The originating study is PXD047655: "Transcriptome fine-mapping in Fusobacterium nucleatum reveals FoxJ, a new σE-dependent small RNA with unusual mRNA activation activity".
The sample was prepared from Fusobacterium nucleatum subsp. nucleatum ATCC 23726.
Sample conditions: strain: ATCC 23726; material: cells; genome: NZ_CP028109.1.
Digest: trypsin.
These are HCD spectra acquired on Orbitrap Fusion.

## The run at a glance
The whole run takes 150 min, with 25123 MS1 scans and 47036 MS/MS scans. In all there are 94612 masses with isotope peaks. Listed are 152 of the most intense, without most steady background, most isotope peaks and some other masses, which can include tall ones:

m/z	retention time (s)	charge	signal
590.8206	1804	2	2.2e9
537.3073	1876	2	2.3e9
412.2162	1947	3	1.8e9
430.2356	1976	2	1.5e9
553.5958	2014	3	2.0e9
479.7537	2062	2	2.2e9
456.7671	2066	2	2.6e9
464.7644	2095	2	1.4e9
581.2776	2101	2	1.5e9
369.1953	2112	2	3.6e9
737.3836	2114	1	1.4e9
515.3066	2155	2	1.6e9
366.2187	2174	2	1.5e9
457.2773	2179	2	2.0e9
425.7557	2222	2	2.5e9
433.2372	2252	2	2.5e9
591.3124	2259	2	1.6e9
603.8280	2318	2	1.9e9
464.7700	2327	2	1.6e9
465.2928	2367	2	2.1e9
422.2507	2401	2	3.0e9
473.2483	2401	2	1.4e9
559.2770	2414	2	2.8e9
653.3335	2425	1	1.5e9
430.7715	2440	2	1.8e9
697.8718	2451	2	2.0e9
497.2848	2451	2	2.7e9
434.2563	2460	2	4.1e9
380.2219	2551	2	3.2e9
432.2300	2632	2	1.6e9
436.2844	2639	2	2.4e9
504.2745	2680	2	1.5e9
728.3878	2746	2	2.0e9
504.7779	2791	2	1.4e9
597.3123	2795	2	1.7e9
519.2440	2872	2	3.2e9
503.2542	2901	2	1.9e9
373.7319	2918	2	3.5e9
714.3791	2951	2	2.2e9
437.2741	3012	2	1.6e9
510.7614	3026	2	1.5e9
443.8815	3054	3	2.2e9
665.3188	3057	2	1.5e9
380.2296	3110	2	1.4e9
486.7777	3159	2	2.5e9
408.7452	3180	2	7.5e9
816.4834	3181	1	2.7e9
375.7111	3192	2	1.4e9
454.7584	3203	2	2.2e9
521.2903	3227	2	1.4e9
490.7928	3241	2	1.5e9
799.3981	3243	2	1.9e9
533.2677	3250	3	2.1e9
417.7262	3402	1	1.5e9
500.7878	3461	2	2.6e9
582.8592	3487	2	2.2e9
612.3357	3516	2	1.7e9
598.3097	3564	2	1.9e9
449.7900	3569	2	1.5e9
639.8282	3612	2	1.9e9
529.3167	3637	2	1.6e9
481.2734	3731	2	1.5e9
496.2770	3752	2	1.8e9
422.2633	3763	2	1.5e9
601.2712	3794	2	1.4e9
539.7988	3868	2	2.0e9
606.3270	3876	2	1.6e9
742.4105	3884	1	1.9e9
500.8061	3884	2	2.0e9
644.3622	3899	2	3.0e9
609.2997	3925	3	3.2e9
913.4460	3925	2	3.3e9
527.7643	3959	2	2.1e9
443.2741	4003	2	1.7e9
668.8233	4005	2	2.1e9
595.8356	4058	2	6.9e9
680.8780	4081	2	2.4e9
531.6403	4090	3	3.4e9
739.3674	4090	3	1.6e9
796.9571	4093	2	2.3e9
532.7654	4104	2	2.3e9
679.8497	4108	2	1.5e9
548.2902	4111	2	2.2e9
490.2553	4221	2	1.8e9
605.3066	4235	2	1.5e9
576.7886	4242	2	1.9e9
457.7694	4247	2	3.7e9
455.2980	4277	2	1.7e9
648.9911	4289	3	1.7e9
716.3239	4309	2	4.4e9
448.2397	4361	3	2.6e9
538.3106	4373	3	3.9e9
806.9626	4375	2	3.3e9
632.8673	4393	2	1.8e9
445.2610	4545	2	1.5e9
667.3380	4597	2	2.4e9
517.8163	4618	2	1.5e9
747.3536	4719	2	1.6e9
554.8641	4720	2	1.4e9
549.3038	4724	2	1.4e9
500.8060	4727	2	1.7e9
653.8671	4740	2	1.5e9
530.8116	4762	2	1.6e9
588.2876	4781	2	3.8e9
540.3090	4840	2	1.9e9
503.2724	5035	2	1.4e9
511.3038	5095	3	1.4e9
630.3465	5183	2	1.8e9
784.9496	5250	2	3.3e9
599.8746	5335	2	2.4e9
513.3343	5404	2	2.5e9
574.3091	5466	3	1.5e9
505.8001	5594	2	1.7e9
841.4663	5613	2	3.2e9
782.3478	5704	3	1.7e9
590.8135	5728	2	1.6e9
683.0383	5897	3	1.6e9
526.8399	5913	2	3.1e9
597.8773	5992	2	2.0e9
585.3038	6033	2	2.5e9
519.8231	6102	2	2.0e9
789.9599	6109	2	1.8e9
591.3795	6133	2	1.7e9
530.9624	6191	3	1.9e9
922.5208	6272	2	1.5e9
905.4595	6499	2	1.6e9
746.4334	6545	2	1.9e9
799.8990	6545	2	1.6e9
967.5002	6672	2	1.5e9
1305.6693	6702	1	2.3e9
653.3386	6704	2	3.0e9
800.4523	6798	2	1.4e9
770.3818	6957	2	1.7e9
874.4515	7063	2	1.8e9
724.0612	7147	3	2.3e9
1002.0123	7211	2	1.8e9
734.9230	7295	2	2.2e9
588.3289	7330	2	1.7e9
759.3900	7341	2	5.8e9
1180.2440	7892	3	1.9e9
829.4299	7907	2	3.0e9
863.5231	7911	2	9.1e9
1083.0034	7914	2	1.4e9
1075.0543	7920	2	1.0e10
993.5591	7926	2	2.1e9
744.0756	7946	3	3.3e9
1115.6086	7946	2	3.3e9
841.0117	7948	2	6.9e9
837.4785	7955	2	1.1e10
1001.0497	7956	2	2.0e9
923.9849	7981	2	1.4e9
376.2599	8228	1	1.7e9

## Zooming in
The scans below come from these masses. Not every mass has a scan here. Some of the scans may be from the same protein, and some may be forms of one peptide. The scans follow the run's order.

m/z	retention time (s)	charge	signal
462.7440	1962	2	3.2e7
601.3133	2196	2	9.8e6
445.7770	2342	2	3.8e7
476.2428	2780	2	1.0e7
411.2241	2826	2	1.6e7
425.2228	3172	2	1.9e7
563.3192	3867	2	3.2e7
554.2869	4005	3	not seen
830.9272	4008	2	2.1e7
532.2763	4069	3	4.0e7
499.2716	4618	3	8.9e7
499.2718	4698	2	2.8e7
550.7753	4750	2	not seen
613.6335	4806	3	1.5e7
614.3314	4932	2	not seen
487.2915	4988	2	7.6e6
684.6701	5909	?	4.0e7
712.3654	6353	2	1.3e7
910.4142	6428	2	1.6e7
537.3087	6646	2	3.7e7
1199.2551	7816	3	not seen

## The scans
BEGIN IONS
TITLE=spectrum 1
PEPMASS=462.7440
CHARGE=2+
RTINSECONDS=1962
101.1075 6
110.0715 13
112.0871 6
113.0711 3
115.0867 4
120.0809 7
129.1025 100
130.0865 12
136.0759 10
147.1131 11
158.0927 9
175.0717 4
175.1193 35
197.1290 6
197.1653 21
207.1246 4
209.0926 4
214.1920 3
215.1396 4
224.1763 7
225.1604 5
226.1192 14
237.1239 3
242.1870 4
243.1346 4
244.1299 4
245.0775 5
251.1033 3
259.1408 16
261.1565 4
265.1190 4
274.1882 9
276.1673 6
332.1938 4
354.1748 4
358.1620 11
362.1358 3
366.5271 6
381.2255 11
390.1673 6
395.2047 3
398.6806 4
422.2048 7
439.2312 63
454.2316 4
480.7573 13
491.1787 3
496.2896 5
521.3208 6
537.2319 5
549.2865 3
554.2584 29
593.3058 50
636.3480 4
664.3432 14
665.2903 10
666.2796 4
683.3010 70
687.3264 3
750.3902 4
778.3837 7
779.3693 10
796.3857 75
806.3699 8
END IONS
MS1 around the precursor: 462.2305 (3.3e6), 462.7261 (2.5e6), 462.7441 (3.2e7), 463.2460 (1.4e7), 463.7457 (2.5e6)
Ions assigned: 175.1193 (y1 +R) | 276.1673 (y2 +T) | 439.2312 (y3 +Y) | 554.2584 (y4 +D) | 683.3010 (y5 +E) | 796.3857 (y6 +L) | 242.1870 (b2 +KL) | 158.0927 (y1-NH3) | 259.1408 (y2-NH3) | 422.2048 (y3-NH3) | 537.2319 (y4-NH3) | 665.2903 (y5-H2O) | 666.2796 (y5-NH3) | 224.1763 (b2-H2O) | 225.1604 (b2-NH3) | 101.1075 (a1) | 214.1920 (a2) | 454.2316 (prec-NH3++) | 215.1396 (internal-LE-CO) | 237.1239 (internal-YT-CO) | 243.1346 (internal-LE) | 245.0775 (internal-ED) | 265.1190 (internal-YT) | 358.1620 (internal-LED) | 112.0871 (imm R-NH3) | 136.0759 (imm Y)
Candidate: KLEDYTR, 0.99

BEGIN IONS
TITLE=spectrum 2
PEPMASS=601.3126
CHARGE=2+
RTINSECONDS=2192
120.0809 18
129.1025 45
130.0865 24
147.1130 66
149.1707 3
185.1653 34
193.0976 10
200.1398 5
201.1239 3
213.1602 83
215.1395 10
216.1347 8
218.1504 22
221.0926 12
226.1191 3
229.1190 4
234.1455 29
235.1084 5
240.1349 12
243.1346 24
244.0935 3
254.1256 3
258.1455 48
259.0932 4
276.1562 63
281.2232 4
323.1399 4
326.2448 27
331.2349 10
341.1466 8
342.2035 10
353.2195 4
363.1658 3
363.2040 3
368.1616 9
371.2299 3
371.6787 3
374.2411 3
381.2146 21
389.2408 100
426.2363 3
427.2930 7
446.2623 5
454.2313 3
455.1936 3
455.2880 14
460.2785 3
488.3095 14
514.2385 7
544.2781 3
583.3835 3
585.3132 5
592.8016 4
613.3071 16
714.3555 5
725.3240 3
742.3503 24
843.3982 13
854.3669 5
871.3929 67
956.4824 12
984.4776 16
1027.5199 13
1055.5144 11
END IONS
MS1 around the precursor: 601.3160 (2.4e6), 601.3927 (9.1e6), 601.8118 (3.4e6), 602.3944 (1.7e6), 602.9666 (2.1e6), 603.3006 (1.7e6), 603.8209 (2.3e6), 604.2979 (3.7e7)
Ions assigned: 147.1130 (y1 +K) | 218.1504 (y2 +A) | 331.2349 (y3 +L) | 460.2785 (y4 +E) | 514.2385 (b4) | 613.3071 (b5 +V) | 742.3503 (b6 +E) | 371.6787 (b6++) | 871.3929 (b7 +E) | 984.4776 (b8 +L) | 1055.5144 (b9 +A) | 129.1025 (y1-H2O) | 130.0865 (y1-NH3) | 200.1398 (y2-H2O) | 201.1239 (y2-NH3) | 254.1256 (b2-NH3) | 725.3240 (b6-NH3) | 363.1658 (b6-NH3++) | 854.3669 (b7-NH3) | 585.3132 (a5) | 714.3555 (a6) | 843.3982 (a7) | 956.4824 (a8) | 1027.5199 (a9) | 592.8016 (prec-NH3++)
Candidate: NRENVEELAK, 0.99

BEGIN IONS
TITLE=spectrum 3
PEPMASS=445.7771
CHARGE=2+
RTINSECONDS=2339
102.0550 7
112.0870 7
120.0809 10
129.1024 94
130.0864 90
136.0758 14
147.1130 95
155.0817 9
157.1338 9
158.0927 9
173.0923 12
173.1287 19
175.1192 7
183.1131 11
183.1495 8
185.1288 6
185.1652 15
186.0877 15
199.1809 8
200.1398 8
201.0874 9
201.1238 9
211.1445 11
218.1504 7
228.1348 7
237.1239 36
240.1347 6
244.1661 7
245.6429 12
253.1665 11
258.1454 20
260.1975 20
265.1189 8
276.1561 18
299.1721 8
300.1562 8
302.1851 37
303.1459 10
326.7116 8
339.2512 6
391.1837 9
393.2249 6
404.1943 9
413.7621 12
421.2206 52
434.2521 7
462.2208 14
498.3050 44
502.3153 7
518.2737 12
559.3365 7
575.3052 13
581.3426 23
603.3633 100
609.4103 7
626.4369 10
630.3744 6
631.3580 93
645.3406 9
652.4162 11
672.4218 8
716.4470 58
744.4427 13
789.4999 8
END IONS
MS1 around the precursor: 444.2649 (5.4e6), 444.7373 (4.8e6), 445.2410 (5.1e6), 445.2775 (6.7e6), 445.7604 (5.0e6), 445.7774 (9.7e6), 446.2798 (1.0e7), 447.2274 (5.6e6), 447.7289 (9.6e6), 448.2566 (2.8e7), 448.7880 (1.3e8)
Ions assigned: 147.1130 (y1 +K) | 260.1975 (y2 +I) | 626.4369 (y5 +RPL) | 789.4999 (y6 +Y) | 265.1189 (b2 +TY) | 421.2206 (b3 +R) | 518.2737 (b4 +P) | 631.3580 (b5 +L) | 744.4427 (b6 +I) | 129.1024 (y1-H2O) | 130.0864 (y1-NH3) | 609.4103 (y5-NH3) | 404.1943 (b3-NH3) | 237.1239 (a2) | 393.2249 (a3) | 603.3633 (a5) | 716.4470 (a6) | 112.0870 (imm R-NH3) | 136.0758 (imm Y)
Candidate: TYRPLIK, 0.99

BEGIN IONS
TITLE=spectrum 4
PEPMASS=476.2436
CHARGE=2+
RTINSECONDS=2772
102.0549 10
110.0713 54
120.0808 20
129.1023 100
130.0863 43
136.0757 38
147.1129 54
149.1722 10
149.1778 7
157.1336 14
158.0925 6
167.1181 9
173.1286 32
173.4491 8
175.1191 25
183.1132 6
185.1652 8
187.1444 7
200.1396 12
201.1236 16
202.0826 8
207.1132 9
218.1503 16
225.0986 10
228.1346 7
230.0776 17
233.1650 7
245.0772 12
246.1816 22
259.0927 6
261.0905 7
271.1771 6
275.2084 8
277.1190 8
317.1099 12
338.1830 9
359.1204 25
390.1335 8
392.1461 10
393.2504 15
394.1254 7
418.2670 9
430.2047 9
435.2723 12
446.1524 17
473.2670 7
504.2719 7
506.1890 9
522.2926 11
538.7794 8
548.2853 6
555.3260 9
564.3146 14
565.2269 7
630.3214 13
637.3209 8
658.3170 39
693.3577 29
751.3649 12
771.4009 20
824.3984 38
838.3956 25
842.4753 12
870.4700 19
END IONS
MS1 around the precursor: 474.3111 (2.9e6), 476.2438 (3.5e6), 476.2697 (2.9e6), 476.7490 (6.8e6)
Ions assigned: 147.1129 (y1 +K) | 246.1816 (y2 +V) | 393.2504 (y3 +F) | 522.2926 (y4 +E) | 637.3209 (y5 +D) | 751.3649 (y6 +N) | 838.3956 (y7 +S) | 201.1236 (b2 +LS) | 129.1023 (y1-H2O) | 130.0863 (y1-NH3) | 183.1132 (b2-H2O) | 173.1286 (a2) | 317.1099 (internal-SND) | 359.1204 (internal-NDE) | 392.1461 (internal-DEF) | 446.1524 (internal-SNDE) | 506.1890 (internal-NDEF) | 102.0549 (imm E) | 120.0808 (imm F)
Candidate: LSNDEFVK, 0.99
Likely co-fragmented peptide: SGERVEIVHSLAK [z=3] - 218.1503 (y2) | 418.2670 (y4) | 430.2047 (b4) | 555.3260 (y5) | 658.3170 (b6) | 771.4009 (b7) | 870.4700 (b8)

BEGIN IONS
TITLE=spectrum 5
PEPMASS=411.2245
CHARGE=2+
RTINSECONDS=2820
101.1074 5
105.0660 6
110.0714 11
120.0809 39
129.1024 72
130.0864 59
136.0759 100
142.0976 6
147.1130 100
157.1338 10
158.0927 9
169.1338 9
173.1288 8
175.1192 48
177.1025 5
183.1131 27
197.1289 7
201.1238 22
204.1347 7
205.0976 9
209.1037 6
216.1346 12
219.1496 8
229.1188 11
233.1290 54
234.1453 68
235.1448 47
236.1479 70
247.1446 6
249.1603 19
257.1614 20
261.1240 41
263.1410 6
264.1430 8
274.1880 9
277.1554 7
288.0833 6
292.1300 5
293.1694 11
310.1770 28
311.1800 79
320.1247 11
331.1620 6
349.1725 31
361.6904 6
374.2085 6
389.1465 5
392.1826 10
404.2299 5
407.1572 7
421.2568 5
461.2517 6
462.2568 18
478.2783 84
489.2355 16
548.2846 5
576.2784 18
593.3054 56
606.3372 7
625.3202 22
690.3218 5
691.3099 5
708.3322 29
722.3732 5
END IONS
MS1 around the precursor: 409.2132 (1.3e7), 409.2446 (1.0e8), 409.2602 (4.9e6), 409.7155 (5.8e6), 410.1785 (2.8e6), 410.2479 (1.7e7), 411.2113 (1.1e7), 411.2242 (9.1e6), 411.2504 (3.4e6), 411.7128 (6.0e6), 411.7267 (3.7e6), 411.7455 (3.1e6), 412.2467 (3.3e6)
Ions assigned: 147.1130 (y1 +K) | 234.1453 (y2 +S) | 349.1725 (y3 +D) | 462.2568 (y4 +I) | 625.3202 (y5 +Y) | 722.3732 (y6 +P) | 361.6904 (y6++) | 197.1289 (b2 +VP) | 129.1024 (y1-H2O) | 130.0864 (y1-NH3) | 216.1346 (y2-H2O) | 331.1620 (y3-H2O) | 169.1338 (a2) | 374.2085 (internal-PYI) | 392.1826 (internal-YID) | 489.2355 (internal-PYID) | 101.1074 (imm K) | 136.0759 (imm Y)
Candidate: VPYIDSK, 0.99

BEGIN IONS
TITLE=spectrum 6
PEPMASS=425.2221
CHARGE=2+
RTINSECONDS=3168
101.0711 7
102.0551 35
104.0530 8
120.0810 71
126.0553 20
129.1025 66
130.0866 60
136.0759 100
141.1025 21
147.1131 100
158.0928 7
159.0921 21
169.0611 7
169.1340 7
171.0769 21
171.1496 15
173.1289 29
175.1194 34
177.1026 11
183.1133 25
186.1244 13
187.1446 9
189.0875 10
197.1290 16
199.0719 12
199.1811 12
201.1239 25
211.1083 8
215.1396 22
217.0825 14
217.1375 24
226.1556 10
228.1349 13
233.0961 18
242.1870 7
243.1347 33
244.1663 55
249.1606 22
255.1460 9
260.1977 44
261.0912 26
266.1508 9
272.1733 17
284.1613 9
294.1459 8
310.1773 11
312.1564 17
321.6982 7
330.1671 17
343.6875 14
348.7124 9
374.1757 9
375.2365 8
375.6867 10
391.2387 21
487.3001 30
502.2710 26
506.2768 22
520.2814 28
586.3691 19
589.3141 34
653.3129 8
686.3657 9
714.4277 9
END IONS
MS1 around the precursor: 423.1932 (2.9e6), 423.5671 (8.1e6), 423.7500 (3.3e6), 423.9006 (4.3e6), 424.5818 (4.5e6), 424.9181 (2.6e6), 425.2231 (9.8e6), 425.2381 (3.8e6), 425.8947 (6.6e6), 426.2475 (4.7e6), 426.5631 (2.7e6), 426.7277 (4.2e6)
Ions assigned: 147.1131 (y1 +K) | 260.1977 (y2 +I) | 391.2387 (y3 +M) | 520.2814 (y4 +E) | 217.0825 (b2 +ES) | 330.1671 (b3 +I) | 129.1025 (y1-H2O) | 130.0866 (y1-NH3) | 242.1870 (y2-H2O) | 502.2710 (y4-H2O) | 199.0719 (b2-H2O) | 312.1564 (b3-H2O) | 102.0551 (a1) | 189.0875 (a2) | 374.1757 (internal-IEM) | 104.0530 (imm M)
Candidate: ESIEMIK, 0.99

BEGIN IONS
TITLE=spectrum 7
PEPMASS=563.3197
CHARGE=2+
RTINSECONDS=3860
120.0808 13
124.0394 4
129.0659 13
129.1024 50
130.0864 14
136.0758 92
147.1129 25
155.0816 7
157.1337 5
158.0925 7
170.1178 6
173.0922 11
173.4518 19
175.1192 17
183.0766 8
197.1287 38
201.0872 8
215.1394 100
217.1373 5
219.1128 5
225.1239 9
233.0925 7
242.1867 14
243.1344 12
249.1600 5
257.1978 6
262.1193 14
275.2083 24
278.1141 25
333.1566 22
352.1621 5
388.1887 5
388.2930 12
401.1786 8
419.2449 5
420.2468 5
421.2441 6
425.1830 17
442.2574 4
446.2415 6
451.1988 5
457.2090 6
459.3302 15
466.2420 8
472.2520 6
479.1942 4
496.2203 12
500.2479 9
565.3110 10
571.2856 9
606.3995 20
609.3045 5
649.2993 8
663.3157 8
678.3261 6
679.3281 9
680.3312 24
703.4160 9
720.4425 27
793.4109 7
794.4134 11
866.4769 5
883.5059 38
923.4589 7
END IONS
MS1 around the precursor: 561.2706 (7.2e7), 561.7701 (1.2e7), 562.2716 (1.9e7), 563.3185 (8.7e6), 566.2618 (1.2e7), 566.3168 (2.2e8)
Ions assigned: 147.1129 (y1 +K) | 275.2083 (y2 +K) | 388.2930 (y3 +L) | 459.3302 (y4 +A) | 606.3995 (y5 +F) | 720.4425 (y6 +N) | 883.5059 (y7 +Y) | 442.2574 (y7++) | 243.1344 (b2 +EI) | 129.1024 (y1-H2O) | 130.0864 (y1-NH3) | 257.1978 (y2-H2O) | 703.4160 (y6-NH3) | 866.4769 (y7-NH3) | 225.1239 (b2-H2O) | 388.1887 (b3-H2O) | 649.2993 (b5-H2O) | 215.1394 (a2) | 219.1128 (internal-FA) | 242.1867 (internal-LK) | 262.1193 (internal-NF) | 278.1141 (internal-YN) | 333.1566 (internal-NFA) | 425.1830 (internal-YNF) | 446.2415 (internal-NFAL) | 496.2203 (internal-YNFA) | 120.0808 (imm F) | 136.0758 (imm Y)
Candidate: EIYNFALKK, 0.99

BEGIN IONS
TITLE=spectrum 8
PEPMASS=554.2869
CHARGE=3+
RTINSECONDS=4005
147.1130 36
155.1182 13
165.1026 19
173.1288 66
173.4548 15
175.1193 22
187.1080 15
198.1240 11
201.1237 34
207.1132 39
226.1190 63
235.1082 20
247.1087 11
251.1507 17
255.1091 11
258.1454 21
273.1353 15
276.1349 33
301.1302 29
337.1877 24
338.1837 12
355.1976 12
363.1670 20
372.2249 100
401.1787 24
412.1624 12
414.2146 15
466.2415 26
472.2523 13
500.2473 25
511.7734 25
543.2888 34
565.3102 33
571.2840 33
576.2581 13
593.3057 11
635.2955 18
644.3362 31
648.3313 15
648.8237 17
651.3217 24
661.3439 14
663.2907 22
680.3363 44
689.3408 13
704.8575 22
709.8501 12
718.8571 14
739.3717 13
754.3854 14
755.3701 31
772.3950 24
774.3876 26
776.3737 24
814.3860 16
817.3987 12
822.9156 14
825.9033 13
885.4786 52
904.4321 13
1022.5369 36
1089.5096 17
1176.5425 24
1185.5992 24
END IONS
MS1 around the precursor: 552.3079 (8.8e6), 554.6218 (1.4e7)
Ions assigned: 147.1130 (y1 +K) | 372.2249 (y3 +PQ) | 543.2888 (y5 +GN) | 644.3362 (y6 +T) | 772.3950 (y7 +Q) | 885.4786 (y8 +L) | 1022.5369 (y9 +H) | 511.7734 (y9++) | 1185.5992 (y10 +Y) | 593.3057 (y10++) | 774.3876 (y13++ +SFQ) | 201.1237 (b2 +LS) | 776.3737 (b6) | 258.1454 (y2-NH3) | 355.1976 (y3-NH3) | 754.3854 (y7-H2O) | 755.3701 (y7-NH3) | 648.3313 (y11-H2O++) | 648.8237 (y11-NH3++) | 173.1288 (a2) | 198.1240 (internal-PQ-CO) | 207.1132 (internal-SF-CO) | 226.1190 (internal-PQ) | 235.1082 (internal-SF) | 251.1507 (internal-HL) | 273.1353 (internal-YH-CO) | 276.1349 (internal-FQ) | 301.1302 (internal-YH) | 363.1670 (internal-SFQ) | 414.2146 (internal-YHL) | 576.2581 (internal-FQYH)
Candidate: LSFQYHLQTGNPQK, 0.99
Likely co-fragmented peptide: DREVAPAWRPNGSVDVQYR [z=4] - 175.1193 (y1) | 338.1837 (y2) | 401.1787 (b3) | 466.2415 (y3) | 500.2473 (b4) | 565.3102 (y4) | 571.2840 (b5) | 680.3363 (y5) | 739.3717 (b7)

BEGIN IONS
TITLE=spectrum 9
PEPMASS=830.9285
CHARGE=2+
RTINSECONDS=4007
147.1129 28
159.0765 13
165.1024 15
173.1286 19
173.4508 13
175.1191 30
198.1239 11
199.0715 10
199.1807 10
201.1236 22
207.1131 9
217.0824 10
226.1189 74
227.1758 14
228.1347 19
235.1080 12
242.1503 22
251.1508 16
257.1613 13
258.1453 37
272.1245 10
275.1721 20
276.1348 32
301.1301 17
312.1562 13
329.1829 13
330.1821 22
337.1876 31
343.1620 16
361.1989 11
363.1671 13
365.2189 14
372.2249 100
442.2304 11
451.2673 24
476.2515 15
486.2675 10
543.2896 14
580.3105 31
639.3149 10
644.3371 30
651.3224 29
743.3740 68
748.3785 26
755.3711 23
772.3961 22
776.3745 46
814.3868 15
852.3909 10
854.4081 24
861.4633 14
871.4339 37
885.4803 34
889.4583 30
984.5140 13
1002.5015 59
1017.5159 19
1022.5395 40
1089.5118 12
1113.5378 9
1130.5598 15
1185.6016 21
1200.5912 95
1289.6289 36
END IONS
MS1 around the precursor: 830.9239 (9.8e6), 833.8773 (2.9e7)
Same neutral mass as scan 8, at another charge and at about the same time. Shared peaks include that scan's y1, y3, y5, y6, y7, y8, y9 and y10.
Ions assigned: 147.1129 (y1 +K) | 275.1721 (y2 +Q) | 372.2249 (y3 +P) | 486.2675 (y4 +N) | 543.2896 (y5 +G) | 644.3371 (y6 +T) | 772.3961 (y7 +Q) | 885.4803 (y8 +L) | 1022.5395 (y9 +H) | 1185.6016 (y10 +Y) | 201.1236 (b2 +LS) | 476.2515 (b4 +FQ) | 639.3149 (b5 +Y) | 776.3745 (b6 +H) | 889.4583 (b7 +L) | 1017.5159 (b8 +Q) | 1289.6289 (b11 +TGN) | 257.1613 (y2-H2O) | 258.1453 (y2-NH3) | 755.3711 (y7-NH3) | 330.1821 (b3-H2O) | 173.1286 (a2) | 748.3785 (a6) | 861.4633 (a7) | 159.0765 (internal-TG) | 198.1239 (internal-PQ-CO) | 207.1131 (internal-SF-CO) | 226.1189 (internal-PQ) | 235.1080 (internal-SF) | 242.1503 (internal-LQ) | 251.1508 (internal-HL) | 276.1348 (internal-FQ) | 301.1301 (internal-YH) | 363.1671 (internal-SFQ)
Candidate: LSFQYHLQTGNPQK, 0.99

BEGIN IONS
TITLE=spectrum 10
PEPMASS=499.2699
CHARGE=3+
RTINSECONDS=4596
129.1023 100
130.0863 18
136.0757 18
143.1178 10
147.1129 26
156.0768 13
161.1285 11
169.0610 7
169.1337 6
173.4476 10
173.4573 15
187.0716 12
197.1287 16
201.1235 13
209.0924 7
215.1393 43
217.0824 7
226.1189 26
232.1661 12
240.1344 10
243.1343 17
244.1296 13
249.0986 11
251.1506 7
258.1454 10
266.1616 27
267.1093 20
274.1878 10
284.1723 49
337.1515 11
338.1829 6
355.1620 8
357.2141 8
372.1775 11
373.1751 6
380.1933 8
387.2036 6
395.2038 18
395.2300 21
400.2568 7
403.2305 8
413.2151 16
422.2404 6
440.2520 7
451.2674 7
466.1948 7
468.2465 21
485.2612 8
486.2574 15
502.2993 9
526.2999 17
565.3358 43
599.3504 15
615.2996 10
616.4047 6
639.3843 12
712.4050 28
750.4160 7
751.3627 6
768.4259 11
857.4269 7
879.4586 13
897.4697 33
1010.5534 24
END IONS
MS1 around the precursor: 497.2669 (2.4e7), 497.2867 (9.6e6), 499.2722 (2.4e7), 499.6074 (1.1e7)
Ions assigned: 147.1129 (y1 +K) | 284.1723 (y2 +H) | 413.2151 (y3 +E) | 526.2999 (y4 +I) | 639.3843 (y5 +L) | 768.4259 (y6 +E) | 897.4697 (y7 +E) | 1010.5534 (y8 +I) | 243.1343 (b2 +IE) | 486.2574 (b4 +DK) | 857.4269 (b7 +IEE) | 129.1023 (y1-H2O) | 130.0863 (y1-NH3) | 266.1616 (y2-H2O) | 395.2038 (y3-H2O) | 750.4160 (y6-H2O) | 879.4586 (y7-H2O) | 468.2465 (b4-H2O) | 215.1393 (a2) | 355.1620 (internal-EDK-H2O) | 357.2141 (internal-DKI) | 372.1775 (internal-IEE) | 373.1751 (internal-EDK) | 380.1933 (internal-IEH) | 485.2612 (internal-IEEL)
Candidate: IEDKIEELIEHK, 0.99

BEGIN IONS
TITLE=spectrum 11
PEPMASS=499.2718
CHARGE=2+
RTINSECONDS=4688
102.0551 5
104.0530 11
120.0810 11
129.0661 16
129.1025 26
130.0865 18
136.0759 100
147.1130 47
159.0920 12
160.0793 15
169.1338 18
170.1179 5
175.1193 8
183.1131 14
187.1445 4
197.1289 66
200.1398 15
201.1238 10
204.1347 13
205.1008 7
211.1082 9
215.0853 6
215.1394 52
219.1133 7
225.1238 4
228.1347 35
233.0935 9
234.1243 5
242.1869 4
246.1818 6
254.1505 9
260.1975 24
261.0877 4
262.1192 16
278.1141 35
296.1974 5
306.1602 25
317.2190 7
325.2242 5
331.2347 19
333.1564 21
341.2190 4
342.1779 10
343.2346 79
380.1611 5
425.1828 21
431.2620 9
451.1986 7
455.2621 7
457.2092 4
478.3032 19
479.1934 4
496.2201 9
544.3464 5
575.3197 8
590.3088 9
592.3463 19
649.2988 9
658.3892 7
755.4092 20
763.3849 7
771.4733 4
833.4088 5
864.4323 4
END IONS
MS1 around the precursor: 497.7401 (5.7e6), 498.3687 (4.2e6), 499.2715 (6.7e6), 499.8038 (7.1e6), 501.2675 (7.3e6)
Compared with scan 7, the neutral mass is about 128.10 Da lighter. Shared peaks include scan 7's y1. Shifted by that mass: scan 7's y3 to 260.1975 (y2 here), y4 to 331.2347 (y3 here), y5 to 478.3032 (y4 here), y6 to 592.3463 (y5 here), y7 to 755.4092 (y6 here).
Ions assigned: 147.1130 (y1 +K) | 260.1975 (y2 +L) | 331.2347 (y3 +A) | 478.3032 (y4 +F) | 592.3463 (y5 +N) | 755.4092 (y6 +Y) | 129.1025 (y1-H2O) | 130.0865 (y1-NH3) | 242.1869 (y2-H2O) | 575.3197 (y5-NH3) | 225.1238 (b2-H2O) | 649.2988 (b5-H2O) | 102.0551 (a1) | 215.1394 (a2) | 333.1564 (internal-NFA) | 425.1828 (internal-YNF) | 496.2201 (internal-YNFA) | 120.0810 (imm F) | 136.0759 (imm Y)
Candidate: EIYNFALK, 0.99

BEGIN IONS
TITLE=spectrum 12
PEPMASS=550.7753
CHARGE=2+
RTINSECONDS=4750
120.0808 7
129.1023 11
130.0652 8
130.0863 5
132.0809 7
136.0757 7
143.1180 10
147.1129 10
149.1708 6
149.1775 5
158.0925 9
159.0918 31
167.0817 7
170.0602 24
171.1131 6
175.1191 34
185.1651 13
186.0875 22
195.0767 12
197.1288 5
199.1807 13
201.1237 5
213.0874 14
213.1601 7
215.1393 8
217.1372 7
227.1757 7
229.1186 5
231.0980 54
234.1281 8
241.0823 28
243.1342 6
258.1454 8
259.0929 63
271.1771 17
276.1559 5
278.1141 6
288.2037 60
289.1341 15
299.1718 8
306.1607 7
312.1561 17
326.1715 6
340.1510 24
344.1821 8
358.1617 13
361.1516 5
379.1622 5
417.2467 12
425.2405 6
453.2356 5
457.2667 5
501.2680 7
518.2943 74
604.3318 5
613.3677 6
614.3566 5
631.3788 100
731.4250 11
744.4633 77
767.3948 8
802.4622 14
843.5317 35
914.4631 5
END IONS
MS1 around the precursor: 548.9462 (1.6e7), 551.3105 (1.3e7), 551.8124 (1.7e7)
Ions assigned: 147.1129 (y1 +K) | 276.1559 (y2 +E) | 604.3318 (y5 +NTL) | 767.3948 (y6 +Y) | 914.4631 (y7 +F) | 129.1023 (y1-H2O) | 130.0863 (y1-NH3) | 258.1454 (y2-H2O) | 306.1607 (a2) | 120.0808 (imm F) | 136.0757 (imm Y) | 159.0918 (imm W)
Candidate: WFYNTLEK, 0.90
Likely co-fragmented peptide: EEVLLTEIR [z=2] - 175.1191 (y1) | 259.0929 (b2) | 288.2037 (y2) | 358.1617 (b3) | 417.2467 (y3) | 518.2943 (y4) | 631.3788 (y5) | 744.4633 (y6) | 843.5317 (y7)

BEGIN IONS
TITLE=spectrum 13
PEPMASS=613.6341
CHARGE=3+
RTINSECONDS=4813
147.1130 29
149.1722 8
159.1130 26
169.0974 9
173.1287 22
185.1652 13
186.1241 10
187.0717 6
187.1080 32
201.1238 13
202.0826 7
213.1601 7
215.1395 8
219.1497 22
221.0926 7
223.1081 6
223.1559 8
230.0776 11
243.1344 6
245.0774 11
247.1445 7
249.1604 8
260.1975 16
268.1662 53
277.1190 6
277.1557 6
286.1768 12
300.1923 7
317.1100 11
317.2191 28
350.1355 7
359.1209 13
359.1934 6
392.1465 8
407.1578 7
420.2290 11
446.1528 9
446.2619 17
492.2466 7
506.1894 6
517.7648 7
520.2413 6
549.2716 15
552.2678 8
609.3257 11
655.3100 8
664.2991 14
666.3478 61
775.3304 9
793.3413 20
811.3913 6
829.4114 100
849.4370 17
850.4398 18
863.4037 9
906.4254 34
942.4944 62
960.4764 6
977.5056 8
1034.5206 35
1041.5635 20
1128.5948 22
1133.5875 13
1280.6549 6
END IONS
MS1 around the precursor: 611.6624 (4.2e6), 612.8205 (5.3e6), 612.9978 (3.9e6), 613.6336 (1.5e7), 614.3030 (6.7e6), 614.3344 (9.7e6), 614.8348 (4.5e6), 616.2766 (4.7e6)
Relative to scan 4, the neutral mass is about 887.41 Da heavier. Recurring here: that scan's b2 and y1. Moved by the same mass: scan 4's y2 to 1133.5875 (y9 here), y3 to 1280.6549 (y10 here).
Ions assigned: 147.1130 (y1 +K) | 260.1975 (y2 +I) | 420.2290 (y3 +C[+57.0215]) | 549.2716 (y4 +E) | 664.2991 (y5 +D) | 793.3413 (y6 +E) | 906.4254 (y7 +L) | 1034.5206 (y8 +K) | 517.7648 (y8++) | 1133.5875 (y9 +V) | 1280.6549 (y10 +F) | 863.4037 (y14++) | 201.1238 (b2 +LS) | 775.3304 (y6-H2O) | 173.1287 (a2) | 317.1100 (internal-SND) | 359.1209 (internal-NDE) | 392.1465 (internal-DEF) | 446.1528 (internal-SNDE) | 506.1894 (internal-NDEF)
Candidate: LSNDEFVKLEDEC[+57.0215]IK, 0.99
Likely co-fragmented peptide: VSVLYGYEGLK [z=2] - 187.1080 (b2) | 286.1768 (b3) | 317.2191 (y3) | 446.2619 (y4) | 609.3257 (y5) | 666.3478 (y6) | 829.4114 (y7) | 942.4944 (y8) | 1041.5635 (y9) | 1128.5948 (y10)

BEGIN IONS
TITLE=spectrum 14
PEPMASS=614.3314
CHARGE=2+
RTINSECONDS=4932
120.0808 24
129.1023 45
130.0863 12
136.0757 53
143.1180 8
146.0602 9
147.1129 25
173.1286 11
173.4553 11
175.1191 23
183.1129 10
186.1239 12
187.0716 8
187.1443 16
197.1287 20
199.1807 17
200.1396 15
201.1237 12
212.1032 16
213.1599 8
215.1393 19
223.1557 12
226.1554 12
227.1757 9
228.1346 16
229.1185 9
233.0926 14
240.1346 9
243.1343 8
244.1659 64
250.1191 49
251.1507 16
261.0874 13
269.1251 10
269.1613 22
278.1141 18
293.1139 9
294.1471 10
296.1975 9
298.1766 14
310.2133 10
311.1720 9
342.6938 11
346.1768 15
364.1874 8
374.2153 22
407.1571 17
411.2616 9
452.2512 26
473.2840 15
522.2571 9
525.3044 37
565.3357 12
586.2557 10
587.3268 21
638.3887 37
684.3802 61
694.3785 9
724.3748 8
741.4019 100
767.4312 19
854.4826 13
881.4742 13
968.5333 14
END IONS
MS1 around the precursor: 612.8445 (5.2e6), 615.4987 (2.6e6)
Ions assigned: 147.1129 (y1 +K) | 244.1659 (y2 +P) | 278.1141 (b2 +NY) | 407.1571 (b3 +E) | 129.1023 (y1-H2O) | 130.0863 (y1-NH3) | 226.1554 (y2-H2O) | 261.0874 (b2-NH3) | 250.1191 (a2) | 298.1766 (internal-SIP) | 346.1768 (internal-LYS-H2O) | 364.1874 (internal-LYS) | 136.0757 (imm Y)
Candidate: NYEVLYSIPK selected as M+2, 0.50; else another sequence or form, 0.50

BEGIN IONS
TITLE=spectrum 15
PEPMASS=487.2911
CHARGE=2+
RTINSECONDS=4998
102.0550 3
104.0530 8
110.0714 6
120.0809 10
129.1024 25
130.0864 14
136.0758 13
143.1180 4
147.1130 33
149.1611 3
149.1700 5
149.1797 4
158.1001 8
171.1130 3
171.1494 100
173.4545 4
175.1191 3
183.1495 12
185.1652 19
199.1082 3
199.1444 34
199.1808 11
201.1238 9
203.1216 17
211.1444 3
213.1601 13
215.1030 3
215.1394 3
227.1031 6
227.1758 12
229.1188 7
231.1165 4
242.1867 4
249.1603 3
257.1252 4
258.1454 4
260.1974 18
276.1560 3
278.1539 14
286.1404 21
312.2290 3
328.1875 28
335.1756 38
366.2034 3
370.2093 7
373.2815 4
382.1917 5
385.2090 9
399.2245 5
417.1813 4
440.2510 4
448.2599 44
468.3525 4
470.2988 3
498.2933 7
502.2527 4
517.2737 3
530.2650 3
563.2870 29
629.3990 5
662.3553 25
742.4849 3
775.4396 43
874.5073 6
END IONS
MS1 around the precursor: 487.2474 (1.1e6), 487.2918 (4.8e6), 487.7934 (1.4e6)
Ions assigned: 147.1130 (y1 +K) | 278.1539 (y2 +M) | 335.1756 (y3 +G) | 448.2599 (y4 +L) | 563.2870 (y5 +D) | 662.3553 (y6 +V) | 775.4396 (y7 +L) | 874.5073 (y8 +V) | 199.1444 (b2 +VV) | 312.2290 (b3 +L) | 129.1024 (y1-H2O) | 130.0864 (y1-NH3) | 171.1494 (a2) | 143.1180 (internal-LG-CO) | 171.1130 (internal-LG) | 185.1652 (internal-VL-CO) | 201.1238 (internal-DL-CO) | 213.1601 (internal-VL) | 215.1030 (internal-VD) | 229.1188 (internal-DL) | 286.1404 (internal-DLG) | 328.1875 (internal-LVD) | 385.2090 (internal-VDLG) | 417.1813 (internal-DLGM) | 104.0530 (imm M)
Candidate: VVLVDLGMK, 0.99

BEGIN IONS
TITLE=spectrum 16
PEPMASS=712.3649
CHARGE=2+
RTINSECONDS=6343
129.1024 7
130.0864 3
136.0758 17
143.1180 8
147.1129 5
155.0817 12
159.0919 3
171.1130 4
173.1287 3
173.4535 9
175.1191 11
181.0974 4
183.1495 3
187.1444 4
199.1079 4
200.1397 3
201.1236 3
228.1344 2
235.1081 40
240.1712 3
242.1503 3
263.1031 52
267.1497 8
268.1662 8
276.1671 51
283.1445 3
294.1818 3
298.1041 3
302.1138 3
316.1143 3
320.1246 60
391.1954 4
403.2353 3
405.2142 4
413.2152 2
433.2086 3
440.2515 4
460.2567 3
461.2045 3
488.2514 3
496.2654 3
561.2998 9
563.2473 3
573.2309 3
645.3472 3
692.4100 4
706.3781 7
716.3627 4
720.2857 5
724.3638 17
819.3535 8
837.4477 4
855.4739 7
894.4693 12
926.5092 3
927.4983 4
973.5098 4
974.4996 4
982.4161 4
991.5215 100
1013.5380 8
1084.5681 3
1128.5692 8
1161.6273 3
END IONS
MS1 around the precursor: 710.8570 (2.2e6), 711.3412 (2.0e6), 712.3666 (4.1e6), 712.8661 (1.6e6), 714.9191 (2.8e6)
Ions assigned: 175.1191 (y1 +R) | 276.1671 (y2 +T) | 391.1954 (y3 +D) | 561.2998 (y5 +GI) | 724.3638 (y6 +Y) | 837.4477 (y7 +I) | 894.4693 (y8 +G) | 991.5215 (y9 +P) | 496.2654 (y9++) | 1161.6273 (y11 +GI) | 263.1031 (b2 +DF) | 320.1246 (b3 +G) | 433.2086 (b4 +I) | 973.5098 (y9-H2O) | 974.4996 (y9-NH3) | 302.1138 (b3-H2O) | 235.1081 (a2) | 405.2142 (a4) | 143.1180 (internal-GI-CO) | 155.0817 (internal-PG) | 171.1130 (internal-GI) | 268.1662 (internal-GIP) | 488.2514 (internal-PGIYG) | 136.0758 (imm Y)
Candidate: DFGIPGIYGIDTR, 0.99

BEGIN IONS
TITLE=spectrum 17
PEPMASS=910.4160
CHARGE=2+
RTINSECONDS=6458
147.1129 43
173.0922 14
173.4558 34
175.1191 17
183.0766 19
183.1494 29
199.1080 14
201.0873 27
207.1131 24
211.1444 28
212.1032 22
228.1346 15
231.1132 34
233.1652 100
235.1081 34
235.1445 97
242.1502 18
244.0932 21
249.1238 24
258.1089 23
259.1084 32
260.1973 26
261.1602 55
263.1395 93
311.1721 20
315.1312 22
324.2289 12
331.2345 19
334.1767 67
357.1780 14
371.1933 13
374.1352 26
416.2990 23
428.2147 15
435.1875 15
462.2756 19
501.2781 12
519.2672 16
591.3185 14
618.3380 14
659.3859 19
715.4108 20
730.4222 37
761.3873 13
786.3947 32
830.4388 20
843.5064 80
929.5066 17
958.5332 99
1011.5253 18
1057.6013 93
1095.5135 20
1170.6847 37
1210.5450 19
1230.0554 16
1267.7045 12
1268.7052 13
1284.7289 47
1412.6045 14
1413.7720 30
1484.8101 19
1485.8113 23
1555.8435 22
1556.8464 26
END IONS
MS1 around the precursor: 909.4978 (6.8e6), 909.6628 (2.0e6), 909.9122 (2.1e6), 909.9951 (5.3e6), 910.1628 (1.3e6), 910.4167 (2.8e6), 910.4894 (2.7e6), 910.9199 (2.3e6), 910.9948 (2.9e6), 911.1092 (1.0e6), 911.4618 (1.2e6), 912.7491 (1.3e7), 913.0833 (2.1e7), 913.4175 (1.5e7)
Ions assigned: 147.1129 (y1 +K) | 260.1973 (y2 +L) | 331.2345 (y3 +A) | 462.2756 (y4 +M) | 591.3185 (y5 +E) | 1095.5135 (y10) | 1210.5450 (y11 +N[+0.9840]) | 1412.6045 (y13 +SD) | 261.1602 (b2 +FL) | 233.1652 (a2)
Candidate: FLFSDN[+0.9840]GSSC[+57.0215]IEMALK, 0.98

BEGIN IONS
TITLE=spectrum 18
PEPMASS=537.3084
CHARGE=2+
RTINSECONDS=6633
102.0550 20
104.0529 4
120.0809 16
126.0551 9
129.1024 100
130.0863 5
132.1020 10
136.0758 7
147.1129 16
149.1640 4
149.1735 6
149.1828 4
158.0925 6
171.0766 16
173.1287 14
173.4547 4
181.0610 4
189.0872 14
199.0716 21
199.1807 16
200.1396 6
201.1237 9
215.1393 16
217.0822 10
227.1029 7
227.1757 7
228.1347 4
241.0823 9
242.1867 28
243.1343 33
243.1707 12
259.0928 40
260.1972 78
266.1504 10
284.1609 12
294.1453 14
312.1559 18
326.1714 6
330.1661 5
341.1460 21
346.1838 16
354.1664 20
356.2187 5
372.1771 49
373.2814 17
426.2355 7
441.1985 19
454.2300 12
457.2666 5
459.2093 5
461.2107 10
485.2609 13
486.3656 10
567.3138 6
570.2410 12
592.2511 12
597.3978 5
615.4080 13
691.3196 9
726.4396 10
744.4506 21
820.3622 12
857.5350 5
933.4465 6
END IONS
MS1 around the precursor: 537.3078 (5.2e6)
Ions assigned: 132.1020 (y1 +I) | 260.1972 (y2 +K) | 373.2814 (y3 +L) | 486.3656 (y4 +L) | 615.4080 (y5 +E) | 744.4506 (y6 +E) | 857.5350 (y7 +I) | 217.0822 (b2 +ES) | 330.1661 (b3 +I) | 459.2093 (b4 +E) | 242.1867 (y2-H2O) | 243.1707 (y2-NH3) | 597.3978 (y5-H2O) | 726.4396 (y6-H2O) | 199.0716 (b2-H2O) | 312.1559 (b3-H2O) | 441.1985 (b4-H2O) | 570.2410 (b5-H2O) | 102.0550 (a1) | 189.0872 (a2) | 354.1664 (internal-IEE-H2O) | 356.2187 (internal-ELL) | 372.1771 (internal-IEE) | 485.2609 (internal-IEEL)
Candidate: ESIEELLKI, 0.50; else ESIEEILKI, 0.50
Mass alone cannot separate the I and L versions.

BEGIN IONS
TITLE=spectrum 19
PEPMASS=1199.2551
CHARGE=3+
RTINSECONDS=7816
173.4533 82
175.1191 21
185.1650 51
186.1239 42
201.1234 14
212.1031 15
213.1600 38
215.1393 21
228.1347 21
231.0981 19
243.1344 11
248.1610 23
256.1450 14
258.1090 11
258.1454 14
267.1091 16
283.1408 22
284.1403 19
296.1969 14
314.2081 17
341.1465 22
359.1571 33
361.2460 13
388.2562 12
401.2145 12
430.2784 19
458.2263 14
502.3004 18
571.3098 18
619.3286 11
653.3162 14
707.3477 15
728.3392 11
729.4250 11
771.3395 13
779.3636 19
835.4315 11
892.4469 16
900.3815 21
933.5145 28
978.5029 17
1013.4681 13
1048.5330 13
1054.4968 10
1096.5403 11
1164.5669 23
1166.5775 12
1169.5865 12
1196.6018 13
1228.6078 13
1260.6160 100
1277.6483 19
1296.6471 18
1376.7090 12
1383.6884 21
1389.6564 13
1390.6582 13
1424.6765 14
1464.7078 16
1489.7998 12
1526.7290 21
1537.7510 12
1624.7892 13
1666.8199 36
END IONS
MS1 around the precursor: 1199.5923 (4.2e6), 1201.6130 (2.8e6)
Ions assigned: 248.1610 (y2 +TK) | 361.2460 (y3 +L) | 619.3286 (y5 +EE) | 779.3636 (y6 +C[+57.0215]) | 892.4469 (y7 +L) | 1260.6160 (y11) | 1389.6564 (y12 +E) | 1526.7290 (y13 +H) | 1228.6078 (y21++) | 213.1600 (b2 +VI) | 314.2081 (b3 +T) | 571.3098 (b5 +EQ) | 1277.6483 (b11) | 1376.7090 (b12 +V) | 1489.7998 (b13 +I) | 296.1969 (b3-H2O) | 185.1650 (a2) | 341.1465 (internal-TEQ-H2O) | 359.1571 (internal-TEQ) | 458.2263 (internal-TEQV) | 1390.6582 (y12 13C)
Candidate: VITEQVNNLEHVIFANFTHEPAAELC[+57.0215]EELTK, 0.90

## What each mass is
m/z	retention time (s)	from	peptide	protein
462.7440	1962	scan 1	KLEDYTR	rimP
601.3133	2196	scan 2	NRENVEELAK	sun
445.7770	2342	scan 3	TYRPLIK	bioA
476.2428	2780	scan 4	LSNDEFVK	bioA
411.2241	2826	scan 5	VPYIDSK	bioA
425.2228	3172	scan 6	ESIEMIK	carA
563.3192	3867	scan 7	EIYNFALKK	bioA
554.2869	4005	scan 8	LSFQYHLQTGNPQK	bioA
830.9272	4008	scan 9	LSFQYHLQTGNPQK	bioA
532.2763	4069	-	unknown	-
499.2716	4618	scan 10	IEDKIEELIEHK	a variant or close relative of rimP
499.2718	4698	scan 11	EIYNFALK	bioA
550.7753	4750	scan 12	WFYNTLEK	sun
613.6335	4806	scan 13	LSNDEFVKLEDEC[+57.0215]IK	bioA
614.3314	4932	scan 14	NYEVLYSIPK selected as M+2 (only a guess)	sun, if the peptide is right
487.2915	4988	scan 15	VVLVDLGMK	carA
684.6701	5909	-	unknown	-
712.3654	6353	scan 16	DFGIPGIYGIDTR	carA
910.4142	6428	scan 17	FLFSDN[+0.9840]GSSC[+57.0215]IEMALK	bioA
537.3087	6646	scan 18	ESIEELLKI (I or L uncertain)	bioA
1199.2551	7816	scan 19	VITEQVNNLEHVIFANFTHEPAAELC[+57.0215]EELTK	bioA

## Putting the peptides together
- Scans 1 and 10: 2 peptides of Ribosome maturation factor RimP (rimP, Q8RHJ4) or of its close relatives.
- Scans 2 and 12: 2 peptides of 16S rRNA (cytosine(967)-C(5))-methyltransferase (sun, D5RA81). These scans cover residues 145-152 and 337-346 of its 435 residues. Scan 14 may belong here too.
- Scans 3, 4, 5, 7, 8, 9, 11, 13, 17, 18 and 19: 10 peptides of Adenosylmethionine-8-amino-7-oxononanoate aminotransferase (bioA, D5RA44). These scans cover residues 72-102, 111-140, 169-175, 182-203, 397-405 and 438-446 of its 446 residues.
- Scans 6, 15 and 16: 3 peptides of Carbamoyl phosphate synthase small chain (carA, Q8RG87). These scans cover residues 103-115, 173-181 and 229-235 of its 358 residues.